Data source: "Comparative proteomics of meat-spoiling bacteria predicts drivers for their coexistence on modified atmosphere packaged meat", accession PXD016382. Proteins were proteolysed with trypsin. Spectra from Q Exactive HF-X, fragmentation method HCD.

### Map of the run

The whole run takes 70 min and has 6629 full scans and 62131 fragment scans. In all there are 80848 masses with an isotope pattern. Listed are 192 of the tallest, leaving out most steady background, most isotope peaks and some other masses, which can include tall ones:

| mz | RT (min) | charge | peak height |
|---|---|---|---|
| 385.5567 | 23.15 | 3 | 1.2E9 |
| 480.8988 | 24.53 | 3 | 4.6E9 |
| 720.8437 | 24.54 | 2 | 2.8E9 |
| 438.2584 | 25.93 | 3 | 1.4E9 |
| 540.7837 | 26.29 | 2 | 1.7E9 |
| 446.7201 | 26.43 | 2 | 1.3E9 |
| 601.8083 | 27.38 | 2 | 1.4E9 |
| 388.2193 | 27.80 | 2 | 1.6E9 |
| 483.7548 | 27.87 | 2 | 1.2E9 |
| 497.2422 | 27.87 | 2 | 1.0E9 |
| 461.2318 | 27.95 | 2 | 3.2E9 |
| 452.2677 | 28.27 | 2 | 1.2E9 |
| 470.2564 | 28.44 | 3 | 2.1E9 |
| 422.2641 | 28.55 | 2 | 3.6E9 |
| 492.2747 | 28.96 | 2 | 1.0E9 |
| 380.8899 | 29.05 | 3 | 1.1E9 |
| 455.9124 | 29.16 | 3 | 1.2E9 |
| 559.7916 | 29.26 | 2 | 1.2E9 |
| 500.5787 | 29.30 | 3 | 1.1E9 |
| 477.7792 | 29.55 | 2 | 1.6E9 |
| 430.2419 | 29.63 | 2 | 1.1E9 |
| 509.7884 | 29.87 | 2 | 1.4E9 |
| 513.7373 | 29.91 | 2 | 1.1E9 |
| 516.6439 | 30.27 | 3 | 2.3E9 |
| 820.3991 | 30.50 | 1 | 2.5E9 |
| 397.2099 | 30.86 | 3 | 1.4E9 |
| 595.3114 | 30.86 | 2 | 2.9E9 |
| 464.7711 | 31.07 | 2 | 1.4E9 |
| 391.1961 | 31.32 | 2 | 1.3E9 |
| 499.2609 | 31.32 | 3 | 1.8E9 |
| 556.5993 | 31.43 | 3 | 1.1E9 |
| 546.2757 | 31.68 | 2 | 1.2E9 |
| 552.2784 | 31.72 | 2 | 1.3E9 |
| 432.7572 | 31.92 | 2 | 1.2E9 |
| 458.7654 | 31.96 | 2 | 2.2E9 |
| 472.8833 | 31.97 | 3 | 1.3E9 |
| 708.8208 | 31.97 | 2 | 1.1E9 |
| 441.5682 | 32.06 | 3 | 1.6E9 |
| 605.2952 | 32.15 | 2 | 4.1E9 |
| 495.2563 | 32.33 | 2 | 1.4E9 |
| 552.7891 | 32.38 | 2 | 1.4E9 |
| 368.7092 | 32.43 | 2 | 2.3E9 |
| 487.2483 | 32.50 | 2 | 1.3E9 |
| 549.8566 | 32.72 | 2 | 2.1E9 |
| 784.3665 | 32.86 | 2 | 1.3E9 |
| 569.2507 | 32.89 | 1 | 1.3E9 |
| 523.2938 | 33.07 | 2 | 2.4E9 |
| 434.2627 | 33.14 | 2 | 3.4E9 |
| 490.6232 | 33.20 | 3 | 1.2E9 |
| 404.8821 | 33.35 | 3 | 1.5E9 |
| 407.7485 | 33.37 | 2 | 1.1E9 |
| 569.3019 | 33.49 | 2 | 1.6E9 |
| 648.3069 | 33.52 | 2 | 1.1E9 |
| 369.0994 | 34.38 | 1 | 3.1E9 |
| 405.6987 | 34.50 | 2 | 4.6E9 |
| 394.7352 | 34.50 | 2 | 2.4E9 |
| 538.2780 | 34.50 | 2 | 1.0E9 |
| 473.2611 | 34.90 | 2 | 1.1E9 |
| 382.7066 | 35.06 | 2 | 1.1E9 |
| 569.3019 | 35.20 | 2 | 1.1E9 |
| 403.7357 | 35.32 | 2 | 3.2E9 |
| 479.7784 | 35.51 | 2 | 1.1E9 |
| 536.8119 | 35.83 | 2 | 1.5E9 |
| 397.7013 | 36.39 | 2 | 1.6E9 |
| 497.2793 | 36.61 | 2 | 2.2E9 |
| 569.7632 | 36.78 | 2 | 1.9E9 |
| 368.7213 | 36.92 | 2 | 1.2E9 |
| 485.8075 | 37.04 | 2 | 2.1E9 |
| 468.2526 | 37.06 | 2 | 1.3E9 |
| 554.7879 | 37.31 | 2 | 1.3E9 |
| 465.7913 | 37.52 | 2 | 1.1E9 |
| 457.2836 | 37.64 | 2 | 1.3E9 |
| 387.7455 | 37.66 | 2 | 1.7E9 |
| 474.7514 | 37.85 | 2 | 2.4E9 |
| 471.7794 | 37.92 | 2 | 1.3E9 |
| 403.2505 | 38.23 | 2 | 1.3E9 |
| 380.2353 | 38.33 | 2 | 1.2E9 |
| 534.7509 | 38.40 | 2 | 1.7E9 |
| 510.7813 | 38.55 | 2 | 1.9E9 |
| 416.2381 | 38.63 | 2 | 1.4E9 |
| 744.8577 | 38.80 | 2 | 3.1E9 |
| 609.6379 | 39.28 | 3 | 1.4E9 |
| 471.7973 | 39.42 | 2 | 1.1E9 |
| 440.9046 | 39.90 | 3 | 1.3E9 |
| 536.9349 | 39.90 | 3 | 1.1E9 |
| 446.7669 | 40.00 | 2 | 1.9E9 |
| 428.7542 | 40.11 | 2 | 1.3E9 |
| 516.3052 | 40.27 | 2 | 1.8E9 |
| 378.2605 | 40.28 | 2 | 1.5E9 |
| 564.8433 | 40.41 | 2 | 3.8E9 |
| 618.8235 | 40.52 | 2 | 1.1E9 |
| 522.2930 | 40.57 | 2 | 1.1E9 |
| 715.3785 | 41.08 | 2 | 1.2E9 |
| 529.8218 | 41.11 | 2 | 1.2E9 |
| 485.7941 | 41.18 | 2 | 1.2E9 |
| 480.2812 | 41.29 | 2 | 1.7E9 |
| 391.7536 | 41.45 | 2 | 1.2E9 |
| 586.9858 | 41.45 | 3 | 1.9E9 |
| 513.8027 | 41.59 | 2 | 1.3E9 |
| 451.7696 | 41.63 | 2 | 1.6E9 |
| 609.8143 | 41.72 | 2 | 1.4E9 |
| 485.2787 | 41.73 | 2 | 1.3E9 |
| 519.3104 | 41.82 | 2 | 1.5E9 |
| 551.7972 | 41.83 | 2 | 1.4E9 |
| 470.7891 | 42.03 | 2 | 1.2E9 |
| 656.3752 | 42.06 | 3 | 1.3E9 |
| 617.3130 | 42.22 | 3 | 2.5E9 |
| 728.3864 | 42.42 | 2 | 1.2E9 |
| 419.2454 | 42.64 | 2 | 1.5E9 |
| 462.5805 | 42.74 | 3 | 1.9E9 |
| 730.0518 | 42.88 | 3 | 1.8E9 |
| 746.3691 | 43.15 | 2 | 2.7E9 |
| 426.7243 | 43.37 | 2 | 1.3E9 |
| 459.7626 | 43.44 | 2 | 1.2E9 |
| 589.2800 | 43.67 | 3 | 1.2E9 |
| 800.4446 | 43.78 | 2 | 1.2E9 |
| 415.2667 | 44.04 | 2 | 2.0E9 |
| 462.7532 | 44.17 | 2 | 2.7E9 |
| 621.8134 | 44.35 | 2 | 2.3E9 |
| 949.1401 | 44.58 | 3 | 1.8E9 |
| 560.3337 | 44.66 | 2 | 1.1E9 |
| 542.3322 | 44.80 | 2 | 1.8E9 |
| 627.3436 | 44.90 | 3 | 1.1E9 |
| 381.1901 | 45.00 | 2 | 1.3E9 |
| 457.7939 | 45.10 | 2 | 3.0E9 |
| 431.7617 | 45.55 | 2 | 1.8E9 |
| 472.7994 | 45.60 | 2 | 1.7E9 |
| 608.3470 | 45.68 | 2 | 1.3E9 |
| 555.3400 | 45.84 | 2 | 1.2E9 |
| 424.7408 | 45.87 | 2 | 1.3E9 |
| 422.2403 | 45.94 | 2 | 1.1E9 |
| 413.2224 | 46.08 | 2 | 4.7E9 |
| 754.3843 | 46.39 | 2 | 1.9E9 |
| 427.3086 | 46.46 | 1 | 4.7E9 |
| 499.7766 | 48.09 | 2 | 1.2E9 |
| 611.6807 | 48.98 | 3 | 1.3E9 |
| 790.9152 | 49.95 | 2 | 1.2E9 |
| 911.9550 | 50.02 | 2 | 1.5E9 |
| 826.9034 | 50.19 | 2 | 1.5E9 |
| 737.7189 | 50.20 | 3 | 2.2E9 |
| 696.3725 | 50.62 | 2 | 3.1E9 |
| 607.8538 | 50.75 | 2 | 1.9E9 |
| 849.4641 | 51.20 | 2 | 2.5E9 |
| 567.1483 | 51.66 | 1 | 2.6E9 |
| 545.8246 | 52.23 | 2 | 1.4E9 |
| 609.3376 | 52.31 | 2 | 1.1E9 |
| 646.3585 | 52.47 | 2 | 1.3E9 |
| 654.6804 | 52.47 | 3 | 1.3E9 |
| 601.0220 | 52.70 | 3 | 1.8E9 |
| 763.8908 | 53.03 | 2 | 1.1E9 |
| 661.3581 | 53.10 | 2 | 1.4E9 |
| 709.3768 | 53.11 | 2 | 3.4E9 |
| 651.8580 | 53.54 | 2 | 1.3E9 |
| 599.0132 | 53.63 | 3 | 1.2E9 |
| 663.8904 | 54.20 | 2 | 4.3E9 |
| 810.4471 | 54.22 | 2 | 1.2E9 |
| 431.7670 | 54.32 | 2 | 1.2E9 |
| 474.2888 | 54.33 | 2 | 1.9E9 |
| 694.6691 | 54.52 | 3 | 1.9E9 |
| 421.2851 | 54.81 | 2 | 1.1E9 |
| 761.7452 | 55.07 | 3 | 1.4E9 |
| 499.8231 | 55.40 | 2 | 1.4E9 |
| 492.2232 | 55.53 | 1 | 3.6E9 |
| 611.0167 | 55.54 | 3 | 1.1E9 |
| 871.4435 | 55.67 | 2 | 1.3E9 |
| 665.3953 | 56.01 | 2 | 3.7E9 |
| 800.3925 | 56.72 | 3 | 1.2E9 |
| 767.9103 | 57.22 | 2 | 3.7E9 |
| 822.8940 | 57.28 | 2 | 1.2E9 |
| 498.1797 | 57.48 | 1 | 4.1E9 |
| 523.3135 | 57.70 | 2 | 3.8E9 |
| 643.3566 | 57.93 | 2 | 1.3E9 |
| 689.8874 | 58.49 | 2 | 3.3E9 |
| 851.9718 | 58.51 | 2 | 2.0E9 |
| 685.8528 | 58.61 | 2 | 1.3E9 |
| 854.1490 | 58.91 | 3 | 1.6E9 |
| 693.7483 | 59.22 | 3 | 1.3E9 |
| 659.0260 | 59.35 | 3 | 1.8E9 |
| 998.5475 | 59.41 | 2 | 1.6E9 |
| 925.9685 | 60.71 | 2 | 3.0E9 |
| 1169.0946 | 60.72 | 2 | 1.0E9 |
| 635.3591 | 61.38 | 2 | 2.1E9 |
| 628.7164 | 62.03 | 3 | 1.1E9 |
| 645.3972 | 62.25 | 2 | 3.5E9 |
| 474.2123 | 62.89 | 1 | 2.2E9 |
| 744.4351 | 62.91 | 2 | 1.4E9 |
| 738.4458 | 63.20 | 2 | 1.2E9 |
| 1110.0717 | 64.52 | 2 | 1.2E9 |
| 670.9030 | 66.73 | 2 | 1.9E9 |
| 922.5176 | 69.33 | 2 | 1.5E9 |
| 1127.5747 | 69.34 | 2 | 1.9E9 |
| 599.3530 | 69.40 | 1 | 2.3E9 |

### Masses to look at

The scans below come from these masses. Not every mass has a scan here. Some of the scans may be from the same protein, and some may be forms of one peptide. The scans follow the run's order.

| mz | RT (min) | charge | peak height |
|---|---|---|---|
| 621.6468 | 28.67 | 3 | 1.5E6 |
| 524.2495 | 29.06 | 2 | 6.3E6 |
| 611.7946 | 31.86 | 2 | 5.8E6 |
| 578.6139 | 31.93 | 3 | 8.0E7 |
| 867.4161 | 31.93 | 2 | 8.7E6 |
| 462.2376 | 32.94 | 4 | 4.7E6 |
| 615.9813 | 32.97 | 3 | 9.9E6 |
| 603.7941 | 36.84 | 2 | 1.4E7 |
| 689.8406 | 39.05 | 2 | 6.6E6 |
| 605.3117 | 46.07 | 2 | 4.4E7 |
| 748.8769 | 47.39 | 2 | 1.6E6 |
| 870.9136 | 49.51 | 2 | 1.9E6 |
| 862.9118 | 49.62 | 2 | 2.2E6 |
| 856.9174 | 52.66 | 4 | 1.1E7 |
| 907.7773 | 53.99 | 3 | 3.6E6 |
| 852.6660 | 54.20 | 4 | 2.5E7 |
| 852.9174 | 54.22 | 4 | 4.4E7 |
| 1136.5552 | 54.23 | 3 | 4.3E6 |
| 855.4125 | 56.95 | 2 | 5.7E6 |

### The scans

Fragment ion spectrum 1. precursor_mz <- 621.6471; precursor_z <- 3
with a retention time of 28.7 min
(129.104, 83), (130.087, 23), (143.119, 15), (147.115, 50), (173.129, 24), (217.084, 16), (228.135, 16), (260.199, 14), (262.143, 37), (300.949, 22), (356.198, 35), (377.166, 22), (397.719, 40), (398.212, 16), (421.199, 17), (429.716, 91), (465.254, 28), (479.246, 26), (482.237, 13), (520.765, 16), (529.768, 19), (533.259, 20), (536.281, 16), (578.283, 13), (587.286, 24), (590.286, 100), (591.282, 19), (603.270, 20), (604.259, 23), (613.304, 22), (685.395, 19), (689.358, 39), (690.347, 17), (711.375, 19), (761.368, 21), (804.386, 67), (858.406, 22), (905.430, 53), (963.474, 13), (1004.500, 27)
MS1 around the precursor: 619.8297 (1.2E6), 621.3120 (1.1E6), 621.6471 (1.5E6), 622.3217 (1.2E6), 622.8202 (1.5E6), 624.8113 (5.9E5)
Sequence: KTTHTAAM[+15.9949]VTDVGGVDDK picked at isotope +1
Chance of being right: 0.99
Source protein: BMP family protein (RAK27_06530, A0AAW9JUP6)
Ions assigned: y6 at 590.286 | b8^2 at 429.716 | y1-18 at 129.104 | y8 at 804.386 | y9 at 905.430 | y1 at 147.115 | y7 at 689.358 | y2 at 262.143 | b7^2 at 356.198 | y10 at 1004.500 | b9^2 at 479.246 | b11^2 at 587.286 | y1-17 at 130.087 | b8 at 858.406 | y3 at 377.166 | y5 at 533.259 | y12-17^2 at 603.270 | b7 at 711.375 | b10^2 at 529.768 | b8-17^2 at 421.199 | internal-TD at 217.084 | b10-18^2 at 520.765 | b11-18^2 at 578.283

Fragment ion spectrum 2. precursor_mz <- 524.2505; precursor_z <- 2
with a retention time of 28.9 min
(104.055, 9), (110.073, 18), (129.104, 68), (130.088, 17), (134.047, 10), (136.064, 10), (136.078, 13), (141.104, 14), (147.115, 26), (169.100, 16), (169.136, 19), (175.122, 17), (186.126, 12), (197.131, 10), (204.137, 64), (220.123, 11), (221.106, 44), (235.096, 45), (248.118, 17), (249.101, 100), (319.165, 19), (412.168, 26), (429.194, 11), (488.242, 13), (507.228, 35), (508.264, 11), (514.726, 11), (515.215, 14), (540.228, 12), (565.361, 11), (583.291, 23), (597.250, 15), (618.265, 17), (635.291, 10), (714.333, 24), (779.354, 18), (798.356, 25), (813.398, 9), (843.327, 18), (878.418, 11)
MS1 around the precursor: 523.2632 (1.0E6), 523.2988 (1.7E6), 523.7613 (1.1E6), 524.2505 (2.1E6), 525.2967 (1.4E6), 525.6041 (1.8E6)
Sequence: TTHTAAMVTD
Chance of being right: 0.80
Source protein: BMP family protein (RAK27_06530, A0AAW9JUP6), if the peptide is right
Ions assigned: y2 at 235.096 | b7 at 714.333 | b6 at 583.291 | H immonium at 110.073 | y1 at 134.047 | b8 at 813.398 | M immonium at 104.055

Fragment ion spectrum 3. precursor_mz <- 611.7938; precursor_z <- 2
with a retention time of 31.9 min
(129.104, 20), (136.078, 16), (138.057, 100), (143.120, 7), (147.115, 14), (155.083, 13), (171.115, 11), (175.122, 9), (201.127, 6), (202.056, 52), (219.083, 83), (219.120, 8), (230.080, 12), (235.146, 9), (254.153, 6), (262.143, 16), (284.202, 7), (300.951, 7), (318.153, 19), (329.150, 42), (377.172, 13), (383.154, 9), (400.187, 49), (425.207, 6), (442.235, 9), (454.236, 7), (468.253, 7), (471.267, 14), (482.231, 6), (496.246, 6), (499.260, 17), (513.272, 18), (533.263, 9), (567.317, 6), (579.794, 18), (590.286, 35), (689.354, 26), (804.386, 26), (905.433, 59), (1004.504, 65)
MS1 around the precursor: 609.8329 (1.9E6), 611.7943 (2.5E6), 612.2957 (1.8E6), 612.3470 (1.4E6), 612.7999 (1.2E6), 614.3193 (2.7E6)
Sequence: AM[+15.9949]VTDVGGVDDK
Chance of being right: 0.99
Source protein: BMP family protein (RAK27_06530, A0AAW9JUP6)
Ions assigned: b2 at 219.083 | y10 at 1004.504 | y9 at 905.433 | internal-DVGG at 329.150 | y6 at 590.286 | y8 at 804.386 | y7 at 689.354 | y1-18 at 129.104 | b3 at 318.153 | parent-64^2 at 579.794 | y2 at 262.143 | y1 at 147.115 | b2-64 at 155.083 | y3 at 377.172 | y5 at 533.263 | internal-VT at 201.127 | b3-64 at 254.153

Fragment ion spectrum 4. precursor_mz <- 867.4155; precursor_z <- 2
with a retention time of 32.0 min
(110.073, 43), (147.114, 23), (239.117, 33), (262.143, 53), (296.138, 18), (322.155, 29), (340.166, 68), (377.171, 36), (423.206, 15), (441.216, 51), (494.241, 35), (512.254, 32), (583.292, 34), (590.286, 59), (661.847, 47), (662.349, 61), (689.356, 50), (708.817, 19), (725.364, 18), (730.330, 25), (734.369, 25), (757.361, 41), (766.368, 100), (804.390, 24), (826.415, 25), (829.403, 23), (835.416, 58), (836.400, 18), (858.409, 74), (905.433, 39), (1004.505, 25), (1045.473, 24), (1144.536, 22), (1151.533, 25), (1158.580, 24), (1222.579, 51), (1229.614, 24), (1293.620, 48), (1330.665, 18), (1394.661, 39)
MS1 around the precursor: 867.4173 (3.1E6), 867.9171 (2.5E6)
Compared with scan 3, the neutral mass is about 511.24 Da heavier. Shared peaks include that scan's y1, y2, y3, y6, y7, y8, y9 and y10. Shifted by that mass: that scan's b2 to 730.330 (b7 here), b3 to 829.403 (b8 here).
Sequence: TTHTAAM[+15.9949]VTDVGGVDDK
Chance of being right: 0.99
Source protein: BMP family protein (RAK27_06530, A0AAW9JUP6)
Ions assigned: y15^2 at 766.368 | parent-18^2 at 858.409 | b3 at 340.166 | y6 at 590.286 | parent-64^2 at 835.416 | y2 at 262.143 | b4 at 441.216 | y12 at 1222.579 | y7 at 689.356 | y13 at 1293.620 | H immonium at 110.073 | y15-18^2 at 757.361 | y9 at 905.433 | y14 at 1394.661 | y3 at 377.171 | b5-18 at 494.241 | b6 at 583.292 | internal-TH at 239.117 | b5 at 512.254 | b3-18 at 322.155 | y10 at 1004.505 | y11 at 1151.533 | b7 at 730.330 | y15-64^2 at 734.369 | b10 at 1045.473 | y8 at 804.390 | y12-64 at 1158.580 | y13-64 at 1229.614 | y1 at 147.114 | b8 at 829.403 | b11 at 1144.536 | y14-64 at 1330.665 | b4-18 at 423.206

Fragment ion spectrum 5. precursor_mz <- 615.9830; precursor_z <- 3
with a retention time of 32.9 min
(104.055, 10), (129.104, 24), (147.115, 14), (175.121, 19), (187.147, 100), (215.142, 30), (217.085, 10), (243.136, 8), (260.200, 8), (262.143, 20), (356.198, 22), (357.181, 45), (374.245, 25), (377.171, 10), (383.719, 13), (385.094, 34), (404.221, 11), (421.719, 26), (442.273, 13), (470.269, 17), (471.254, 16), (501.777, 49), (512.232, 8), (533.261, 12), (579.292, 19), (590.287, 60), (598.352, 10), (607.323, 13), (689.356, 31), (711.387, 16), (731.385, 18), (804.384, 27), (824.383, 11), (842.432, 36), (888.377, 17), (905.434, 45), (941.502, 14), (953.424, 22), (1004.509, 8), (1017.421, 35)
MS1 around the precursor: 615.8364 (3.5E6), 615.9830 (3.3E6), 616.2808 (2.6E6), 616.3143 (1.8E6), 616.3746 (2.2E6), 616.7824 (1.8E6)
Relative to scan 4, the neutral mass is about 112.11 Da heavier. The peaks in common include scan 4's y1, y2, y3, y6, y7, y8, y9 and y10. Shifted by that mass: scan 4's b7 to 842.432 (b8 here), b8 to 941.502 (b9 here).
Sequence: KTTHTAAMVTDVGGVDDK
Chance of being right: 0.99
Source protein: BMP family protein (RAK27_06530, A0AAW9JUP6)
Ions assigned: y6 at 590.287 | y9 at 905.434 | b8 at 842.432 | y7 at 689.356 | y8 at 804.384 | b8^2 at 421.719 | y1-18 at 129.104 | b7^2 at 356.198 | y2 at 262.143 | b11^2 at 579.292 | b7 at 711.387 | b9^2 at 471.254 | y1 at 147.115 | b9 at 941.502 | y5 at 533.261 | y3 at 377.171 | internal-TD at 217.085 | M immonium at 104.055 | y10 at 1004.509

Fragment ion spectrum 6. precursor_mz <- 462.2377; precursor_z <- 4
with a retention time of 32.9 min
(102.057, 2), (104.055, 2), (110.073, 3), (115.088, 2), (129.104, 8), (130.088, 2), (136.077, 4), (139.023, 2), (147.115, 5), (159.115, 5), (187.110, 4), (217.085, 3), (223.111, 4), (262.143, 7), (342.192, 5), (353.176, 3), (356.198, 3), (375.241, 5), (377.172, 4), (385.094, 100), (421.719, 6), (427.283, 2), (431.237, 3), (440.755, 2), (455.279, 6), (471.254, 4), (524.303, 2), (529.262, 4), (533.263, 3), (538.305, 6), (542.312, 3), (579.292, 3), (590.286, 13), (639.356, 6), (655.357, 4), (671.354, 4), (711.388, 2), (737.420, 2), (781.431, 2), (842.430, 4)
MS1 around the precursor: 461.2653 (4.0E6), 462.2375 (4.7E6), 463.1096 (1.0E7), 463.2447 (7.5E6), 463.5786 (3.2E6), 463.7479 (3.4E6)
The same neutral mass as scan 5, in a different charge state and at about the same time. Shared peaks include that scan's b8^2, b9^2, b11^2, y1, y2, y3, y5 and y6.
Sequence: KTTHTAAMVTDVGGVDDK
Chance of being right: 0.99
Source protein: BMP family protein (RAK27_06530, A0AAW9JUP6)
Ions assigned: y6 at 590.286 | y1-18 at 129.104 | y2 at 262.143 | b8^2 at 421.719 | y1 at 147.115 | y3 at 377.172 | b9^2 at 471.254 | b8 at 842.430 | b7^2 at 356.198 | y5 at 533.263 | b11^2 at 579.292 | H immonium at 110.073 | y1-17 at 130.088 | b7 at 711.388 | M immonium at 104.055

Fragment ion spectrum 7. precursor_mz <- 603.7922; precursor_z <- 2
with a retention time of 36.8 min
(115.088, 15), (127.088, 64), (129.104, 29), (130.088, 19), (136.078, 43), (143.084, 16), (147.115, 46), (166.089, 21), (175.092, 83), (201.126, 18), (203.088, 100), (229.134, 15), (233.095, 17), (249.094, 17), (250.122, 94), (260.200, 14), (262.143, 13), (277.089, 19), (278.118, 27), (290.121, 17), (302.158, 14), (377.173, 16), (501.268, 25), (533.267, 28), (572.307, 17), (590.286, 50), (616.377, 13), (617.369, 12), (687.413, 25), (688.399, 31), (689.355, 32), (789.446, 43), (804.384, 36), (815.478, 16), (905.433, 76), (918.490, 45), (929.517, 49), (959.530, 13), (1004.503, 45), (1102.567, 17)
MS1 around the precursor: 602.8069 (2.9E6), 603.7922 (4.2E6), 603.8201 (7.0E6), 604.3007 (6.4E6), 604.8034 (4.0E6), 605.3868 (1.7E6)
Compared with scan 3, the neutral mass is about 16.00 Da lighter. Recurring here: scan 3's y2, y3, y5, y6, y7, y8, y9 and y10. Shifted by that mass: that scan's b3 to 302.158.
Sequence: AMVTDVGGVDDK
Chance of being right: 0.99
Source protein: BMP family protein (RAK27_06530, A0AAW9JUP6)
Ions assigned: b2 at 203.088 | a2 at 175.092 | y9 at 905.433 | y6 at 590.286 | y1 at 147.115 | y10 at 1004.503 | y8 at 804.384 | y7 at 689.355 | y1-18 at 129.104 | y5 at 533.267 | y1-17 at 130.088 | internal-VT at 201.126 | y3 at 377.173 | b3 at 302.158 | y2 at 262.143

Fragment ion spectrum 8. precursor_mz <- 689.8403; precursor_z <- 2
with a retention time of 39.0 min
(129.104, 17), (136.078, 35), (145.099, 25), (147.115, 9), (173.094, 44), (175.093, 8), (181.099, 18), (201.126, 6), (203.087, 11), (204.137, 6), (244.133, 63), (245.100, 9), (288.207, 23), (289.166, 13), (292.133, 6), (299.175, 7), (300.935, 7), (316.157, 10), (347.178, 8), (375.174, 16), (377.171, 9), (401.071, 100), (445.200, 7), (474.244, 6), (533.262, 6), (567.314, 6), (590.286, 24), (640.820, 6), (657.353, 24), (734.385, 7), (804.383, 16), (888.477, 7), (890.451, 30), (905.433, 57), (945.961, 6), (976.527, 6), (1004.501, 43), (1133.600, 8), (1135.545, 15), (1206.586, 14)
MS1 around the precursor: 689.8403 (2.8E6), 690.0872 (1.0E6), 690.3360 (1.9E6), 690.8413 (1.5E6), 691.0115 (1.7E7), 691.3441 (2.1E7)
Against scan 7, this peptide measures about 172.10 Da heavier. Shared peaks include that scan's y1, y3, y5, y6, y8, y9 and y10. Shifted by that mass: that scan's b2 to 375.174 (b4 here), b3 to 474.244 (b5 here).
Sequence: TAAMVTDVGGVDDK
Chance of being right: 0.99
Source protein: BMP family protein (RAK27_06530, A0AAW9JUP6)
Ions assigned: b3 at 244.133 | y9 at 905.433 | b2 at 173.094 | y10 at 1004.501 | a2 at 145.099 | y6 at 590.286 | y1-18 at 129.104 | b4 at 375.174 | y8 at 804.383 | y11 at 1135.545 | y12 at 1206.586 | internal-AM at 203.087 | internal-VTD at 316.157 | y1 at 147.115 | y3 at 377.171 | internal-AM-28 at 175.093 | a4 at 347.178 | internal-VT at 201.126 | b5 at 474.244 | y5 at 533.262

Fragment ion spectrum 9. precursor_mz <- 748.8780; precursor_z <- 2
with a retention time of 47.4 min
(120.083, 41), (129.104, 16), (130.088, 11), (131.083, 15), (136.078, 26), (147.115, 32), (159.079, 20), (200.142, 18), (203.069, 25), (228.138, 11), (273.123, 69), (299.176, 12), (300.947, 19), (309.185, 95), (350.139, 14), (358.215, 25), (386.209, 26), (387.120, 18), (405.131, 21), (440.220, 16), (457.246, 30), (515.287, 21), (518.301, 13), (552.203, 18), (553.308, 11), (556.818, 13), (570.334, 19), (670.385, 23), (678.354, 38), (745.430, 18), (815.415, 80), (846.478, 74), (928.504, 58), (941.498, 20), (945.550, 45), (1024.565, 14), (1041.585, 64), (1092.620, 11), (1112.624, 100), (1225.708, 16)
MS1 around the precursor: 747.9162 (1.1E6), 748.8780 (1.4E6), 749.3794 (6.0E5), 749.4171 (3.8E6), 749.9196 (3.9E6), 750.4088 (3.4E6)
Sequence: SDSDFVTNLNSAVK
Chance of being right: 0.99
Source protein: BMP family protein (RAK27_06530, A0AAW9JUP6)
Ions assigned: y8 at 846.478 | internal-NSA at 273.123 | y9 at 945.550 | F immonium at 120.083 | y1 at 147.115 | internal-LNSA at 386.209 | b2 at 203.069 | b4 at 405.131 | y7 at 745.430 | b4-18 at 387.120 | b5 at 552.203 | y1-18 at 129.104 | internal-SDF at 350.139 | y5 at 518.301 | y1-17 at 130.088 | y10 at 1092.620

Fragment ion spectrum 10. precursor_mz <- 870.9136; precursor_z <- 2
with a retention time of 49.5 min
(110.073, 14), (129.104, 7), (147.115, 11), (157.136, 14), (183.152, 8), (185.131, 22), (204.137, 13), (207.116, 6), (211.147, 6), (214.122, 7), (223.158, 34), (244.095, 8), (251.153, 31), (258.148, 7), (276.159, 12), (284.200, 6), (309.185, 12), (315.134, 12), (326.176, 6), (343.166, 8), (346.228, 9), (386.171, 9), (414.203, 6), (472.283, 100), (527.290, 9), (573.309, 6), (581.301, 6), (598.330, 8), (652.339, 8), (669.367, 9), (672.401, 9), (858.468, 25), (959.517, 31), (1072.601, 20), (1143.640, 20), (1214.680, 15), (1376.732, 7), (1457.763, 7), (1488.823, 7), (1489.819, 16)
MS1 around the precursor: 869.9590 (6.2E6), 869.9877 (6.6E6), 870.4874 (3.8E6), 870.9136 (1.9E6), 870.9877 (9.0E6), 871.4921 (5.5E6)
Sequence: no reliable match

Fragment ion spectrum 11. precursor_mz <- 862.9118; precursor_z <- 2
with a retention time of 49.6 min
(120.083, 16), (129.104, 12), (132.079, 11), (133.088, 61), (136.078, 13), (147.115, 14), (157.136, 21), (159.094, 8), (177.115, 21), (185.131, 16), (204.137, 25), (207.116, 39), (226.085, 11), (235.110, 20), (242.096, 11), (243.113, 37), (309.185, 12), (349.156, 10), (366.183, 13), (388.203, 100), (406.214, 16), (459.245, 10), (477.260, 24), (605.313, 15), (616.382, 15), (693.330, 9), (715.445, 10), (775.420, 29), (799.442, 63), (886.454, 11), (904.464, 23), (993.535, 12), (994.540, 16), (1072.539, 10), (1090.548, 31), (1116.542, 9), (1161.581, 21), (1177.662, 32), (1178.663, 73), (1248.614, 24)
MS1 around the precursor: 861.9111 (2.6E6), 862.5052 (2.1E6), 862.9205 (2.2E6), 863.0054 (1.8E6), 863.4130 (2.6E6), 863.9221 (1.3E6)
Sequence: SFNQSAWEGLQAW[+15.9949]GK
Chance of being right: 0.90
Source protein: BMP family protein (RAK27_06530, A0AAW9JUP6)
Ions assigned: y3-18 at 388.203 | a2 at 207.116 | internal-NQ at 243.113 | y9 at 1090.548 | y7 at 775.420 | y2 at 204.137 | y11 at 1248.614 | y8 at 904.464 | y10 at 1161.581 | b2 at 235.110 | y3 at 406.214 | F immonium at 120.083 | y5 at 605.313 | y1 at 147.115 | y1-18 at 129.104 | y8-18 at 886.454 | b3 at 349.156 | y9-18 at 1072.539 | W immonium at 159.094

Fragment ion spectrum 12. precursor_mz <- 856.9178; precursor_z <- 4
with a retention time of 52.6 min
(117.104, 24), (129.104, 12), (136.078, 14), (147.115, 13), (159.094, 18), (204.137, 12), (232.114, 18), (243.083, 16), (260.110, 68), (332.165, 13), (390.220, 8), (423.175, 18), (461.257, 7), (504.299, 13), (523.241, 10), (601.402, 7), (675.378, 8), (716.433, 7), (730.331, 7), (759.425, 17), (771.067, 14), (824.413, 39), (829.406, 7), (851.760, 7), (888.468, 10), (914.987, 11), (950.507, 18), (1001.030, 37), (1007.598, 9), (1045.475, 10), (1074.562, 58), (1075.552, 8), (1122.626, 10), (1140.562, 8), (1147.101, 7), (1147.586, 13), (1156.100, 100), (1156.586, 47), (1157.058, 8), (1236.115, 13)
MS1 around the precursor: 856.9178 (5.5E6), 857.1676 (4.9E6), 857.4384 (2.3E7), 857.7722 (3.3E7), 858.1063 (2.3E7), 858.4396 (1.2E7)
Sequence: TTHTAAM[+15.9949]VTDVGGVDDKSFNQSAWEGLQAWGK picked at isotope +1
Chance of being right: 0.85
Source protein: BMP family protein (RAK27_06530, A0AAW9JUP6)
Ions assigned: W immonium at 159.094 | y7 at 759.425 | y1 at 147.115 | y2 at 204.137 | y1-18 at 129.104 | b10^2 at 523.241 | y8 at 888.468 | b10 at 1045.475 | y21^2 at 1140.562 | y3 at 390.220 | b7 at 730.331 | b8 at 829.406 | y4 at 461.257

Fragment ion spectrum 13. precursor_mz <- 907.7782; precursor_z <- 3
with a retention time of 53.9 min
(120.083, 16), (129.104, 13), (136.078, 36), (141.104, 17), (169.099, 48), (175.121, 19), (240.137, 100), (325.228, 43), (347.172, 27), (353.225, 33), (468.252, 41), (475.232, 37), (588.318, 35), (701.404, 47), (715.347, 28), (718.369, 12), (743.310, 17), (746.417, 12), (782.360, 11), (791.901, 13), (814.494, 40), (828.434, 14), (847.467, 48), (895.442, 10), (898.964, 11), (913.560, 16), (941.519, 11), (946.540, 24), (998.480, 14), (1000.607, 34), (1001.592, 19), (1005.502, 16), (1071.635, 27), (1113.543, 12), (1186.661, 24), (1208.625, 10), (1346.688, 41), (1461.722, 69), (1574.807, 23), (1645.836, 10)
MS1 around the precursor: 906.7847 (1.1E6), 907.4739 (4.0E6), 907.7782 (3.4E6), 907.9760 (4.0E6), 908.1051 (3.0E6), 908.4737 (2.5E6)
Sequence: GKDGFNYLQSNSDSDFVTN[+0.9840]LNSAVK
Chance of being right: 0.30
Close rivals: GKDGFNYLQSNSDSDFVTNLN[+0.9840]SAVK, probability 0.25
The site of the modification is ambiguous.
Source protein: BMP family protein (RAK27_06530, A0AAW9JUP6), if the peptide is right
Ions assigned for the first candidate: b2-17 at 169.099 | y8 at 847.467 | Y immonium at 136.078 | y9 at 946.540 | F immonium at 120.083 | b9-18 at 1005.502 | y1-18 at 129.104 | y7 at 746.417 | b7 at 782.360 | y11 at 1208.625 | b8 at 895.442

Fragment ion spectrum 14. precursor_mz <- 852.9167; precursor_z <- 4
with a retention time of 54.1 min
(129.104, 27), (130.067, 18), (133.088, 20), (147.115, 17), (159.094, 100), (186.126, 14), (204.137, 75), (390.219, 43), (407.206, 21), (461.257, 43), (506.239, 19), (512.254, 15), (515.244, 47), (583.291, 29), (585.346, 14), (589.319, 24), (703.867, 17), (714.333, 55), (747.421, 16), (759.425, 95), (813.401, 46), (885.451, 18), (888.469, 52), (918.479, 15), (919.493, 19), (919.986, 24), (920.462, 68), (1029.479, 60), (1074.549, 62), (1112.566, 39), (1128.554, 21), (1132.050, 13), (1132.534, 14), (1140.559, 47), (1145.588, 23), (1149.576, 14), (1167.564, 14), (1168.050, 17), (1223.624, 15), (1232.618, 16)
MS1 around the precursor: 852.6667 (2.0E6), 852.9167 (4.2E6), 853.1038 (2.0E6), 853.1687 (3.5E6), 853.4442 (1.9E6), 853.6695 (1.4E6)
Sequence: TTHTAAMVTDVGGVDDKSFNQSAWEGLQAWGK picked at isotope +1
Chance of being right: 0.95
Source protein: BMP family protein (RAK27_06530, A0AAW9JUP6)
Ions assigned: W immonium at 159.094 | y7 at 759.425 | y2 at 204.137 | y9 at 1074.549 | b10 at 1029.479 | b7 at 714.333 | y8 at 888.469 | y21^2 at 1140.559 | b10^2 at 515.244 | b8 at 813.401 | y4 at 461.257 | y3 at 390.219 | b6 at 583.291 | y1-18 at 129.104 | y5 at 589.319 | y10 at 1145.588 | b8^2 at 407.206 | b11 at 1128.554 | b10-18^2 at 506.239 | y1 at 147.115 | y11 at 1232.618 | b5 at 512.254 | b12-18 at 1167.564 | y2-18 at 186.126

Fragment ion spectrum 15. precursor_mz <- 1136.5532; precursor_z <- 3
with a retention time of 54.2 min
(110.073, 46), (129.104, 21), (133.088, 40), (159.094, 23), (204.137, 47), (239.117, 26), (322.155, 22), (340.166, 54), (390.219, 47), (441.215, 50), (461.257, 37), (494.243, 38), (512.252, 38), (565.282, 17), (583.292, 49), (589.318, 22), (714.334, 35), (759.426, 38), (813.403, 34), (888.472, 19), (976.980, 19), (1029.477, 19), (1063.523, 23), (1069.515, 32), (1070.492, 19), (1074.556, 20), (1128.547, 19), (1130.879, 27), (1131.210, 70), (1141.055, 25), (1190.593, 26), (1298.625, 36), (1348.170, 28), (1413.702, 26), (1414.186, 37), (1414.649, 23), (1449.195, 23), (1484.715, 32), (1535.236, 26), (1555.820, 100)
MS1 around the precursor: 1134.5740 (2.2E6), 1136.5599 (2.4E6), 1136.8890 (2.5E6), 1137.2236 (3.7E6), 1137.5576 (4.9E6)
Against scan 4, the neutral mass is about 1673.82 Da heavier. Shared peaks include scan 4's b3, b4, b5 and b6.
Sequence: TTHTAAMVTDVGGVDDKSFNQSAWEGLQAWGK
Chance of being right: 0.90
Source protein: BMP family protein (RAK27_06530, A0AAW9JUP6)
Ions assigned: parent-17^3+i at 1131.210 | b3 at 340.166 | b4 at 441.215 | b6 at 583.292 | y2 at 204.137 | y3 at 390.219 | H immonium at 110.073 | b5-18 at 494.243 | b5 at 512.252 | y7 at 759.426 | y4 at 461.257 | b7 at 714.334 | b8 at 813.403 | parent-17^3 at 1130.879 | internal-TH at 239.117 | W immonium at 159.094 | b3-18 at 322.155 | y5 at 589.318 | y1-18 at 129.104 | y9 at 1074.556 | b11 at 1128.547 | y8 at 888.472 | b10 at 1029.477 | b6-18 at 565.282

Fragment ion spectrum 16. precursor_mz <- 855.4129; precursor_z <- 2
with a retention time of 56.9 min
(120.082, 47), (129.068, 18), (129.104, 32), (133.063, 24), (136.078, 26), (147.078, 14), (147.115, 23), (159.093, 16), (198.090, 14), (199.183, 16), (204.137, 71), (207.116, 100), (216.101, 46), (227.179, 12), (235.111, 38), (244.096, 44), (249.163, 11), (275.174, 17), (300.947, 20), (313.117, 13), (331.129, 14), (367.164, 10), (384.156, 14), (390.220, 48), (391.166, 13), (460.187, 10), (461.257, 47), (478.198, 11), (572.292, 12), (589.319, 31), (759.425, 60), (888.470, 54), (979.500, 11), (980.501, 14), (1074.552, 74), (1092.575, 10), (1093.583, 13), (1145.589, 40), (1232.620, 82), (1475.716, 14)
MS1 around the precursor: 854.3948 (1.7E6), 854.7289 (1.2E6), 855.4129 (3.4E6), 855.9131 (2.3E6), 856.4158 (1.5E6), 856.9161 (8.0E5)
Relative to scan 11, the neutral mass is about 15.00 Da lighter. The peaks in common include that scan's b2, y1 and y2.
Sequence: SFN[+0.9840]QSAWEGLQAWGK
Chance of being right: 0.90
Close rivals: SFNQ[+0.9840]SAWEGLQAWGK, probability 0.05
The site of the modification is ambiguous.
Source protein: BMP family protein (RAK27_06530, A0AAW9JUP6)
Ions assigned for the first candidate: a2 at 207.116 | y11 at 1232.620 | y9 at 1074.552 | y2 at 204.137 | y7 at 759.425 | y8 at 888.470 | y3 at 390.220 | y4 at 461.257 | F immonium at 120.082 | internal-QS at 216.101 | internal-N[+0.9840]Q at 244.096 | y10 at 1145.589 | b2 at 235.111 | y1-18 at 129.104 | y5 at 589.319 | y1 at 147.115 | W immonium at 159.093 | internal-QS-18 at 198.090 | y13 at 1475.716 | internal-N[+0.9840]QS at 331.129 | internal-N[+0.9840]QS-18 at 313.117 | internal-FN[+0.9840]Q at 391.166 | y5-17 at 572.292 | b4 at 478.198 | b4-18 at 460.187

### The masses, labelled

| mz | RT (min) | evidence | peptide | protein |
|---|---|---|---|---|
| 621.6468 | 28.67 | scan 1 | KTTHTAAM[+15.9949]VTDVGGVDDK picked at isotope +1 | BMP family protein (A0AAW9JUP6) |
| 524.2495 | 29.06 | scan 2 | TTHTAAMVTD (uncertain) | BMP family protein (A0AAW9JUP6), if the peptide is right |
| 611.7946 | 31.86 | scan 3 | AM[+15.9949]VTDVGGVDDK | BMP family protein (A0AAW9JUP6) |
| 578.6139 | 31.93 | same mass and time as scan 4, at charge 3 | TTHTAAM[+15.9949]VTDVGGVDDK | BMP family protein (A0AAW9JUP6) |
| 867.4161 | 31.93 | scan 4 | TTHTAAM[+15.9949]VTDVGGVDDK | BMP family protein (A0AAW9JUP6) |
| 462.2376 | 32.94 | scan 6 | KTTHTAAMVTDVGGVDDK | BMP family protein (A0AAW9JUP6) |
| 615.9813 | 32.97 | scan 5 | KTTHTAAMVTDVGGVDDK | BMP family protein (A0AAW9JUP6) |
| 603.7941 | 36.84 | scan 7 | AMVTDVGGVDDK | BMP family protein (A0AAW9JUP6) |
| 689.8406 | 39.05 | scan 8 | TAAMVTDVGGVDDK | BMP family protein (A0AAW9JUP6) |
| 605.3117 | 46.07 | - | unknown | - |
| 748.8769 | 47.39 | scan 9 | SDSDFVTNLNSAVK | BMP family protein (A0AAW9JUP6) |
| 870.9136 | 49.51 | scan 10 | unknown | - |
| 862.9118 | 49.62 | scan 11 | SFNQSAWEGLQAW[+15.9949]GK | BMP family protein (A0AAW9JUP6) |
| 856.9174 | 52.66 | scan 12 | TTHTAAM[+15.9949]VTDVGGVDDKSFNQSAWEGLQAWGK picked at isotope +1 | BMP family protein (A0AAW9JUP6) |
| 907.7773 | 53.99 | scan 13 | GKDGFNYLQSNSDSDFVTN[+0.9840]LNSAVK (only a guess) | BMP family protein (A0AAW9JUP6), if the peptide is right |
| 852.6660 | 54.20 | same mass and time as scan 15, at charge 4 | TTHTAAMVTDVGGVDDKSFNQSAWEGLQAWGK | BMP family protein (A0AAW9JUP6) |
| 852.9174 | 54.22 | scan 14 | TTHTAAMVTDVGGVDDKSFNQSAWEGLQAWGK picked at isotope +1 | BMP family protein (A0AAW9JUP6) |
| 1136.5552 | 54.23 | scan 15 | TTHTAAMVTDVGGVDDKSFNQSAWEGLQAWGK | BMP family protein (A0AAW9JUP6) |
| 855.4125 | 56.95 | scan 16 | SFN[+0.9840]QSAWEGLQAWGK (site uncertain) | BMP family protein (A0AAW9JUP6) |

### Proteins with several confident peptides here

- Scans 1, 3, 4, 5, 6, 7, 8, 9, 11, 12, 14, 15 and 16: 7 peptides of BMP family protein (RAK27_06530, A0AAW9JUP6). These scans cover residues 39-71 and 89-102 of its 350 residues. Scans 2 and 13 may belong here too.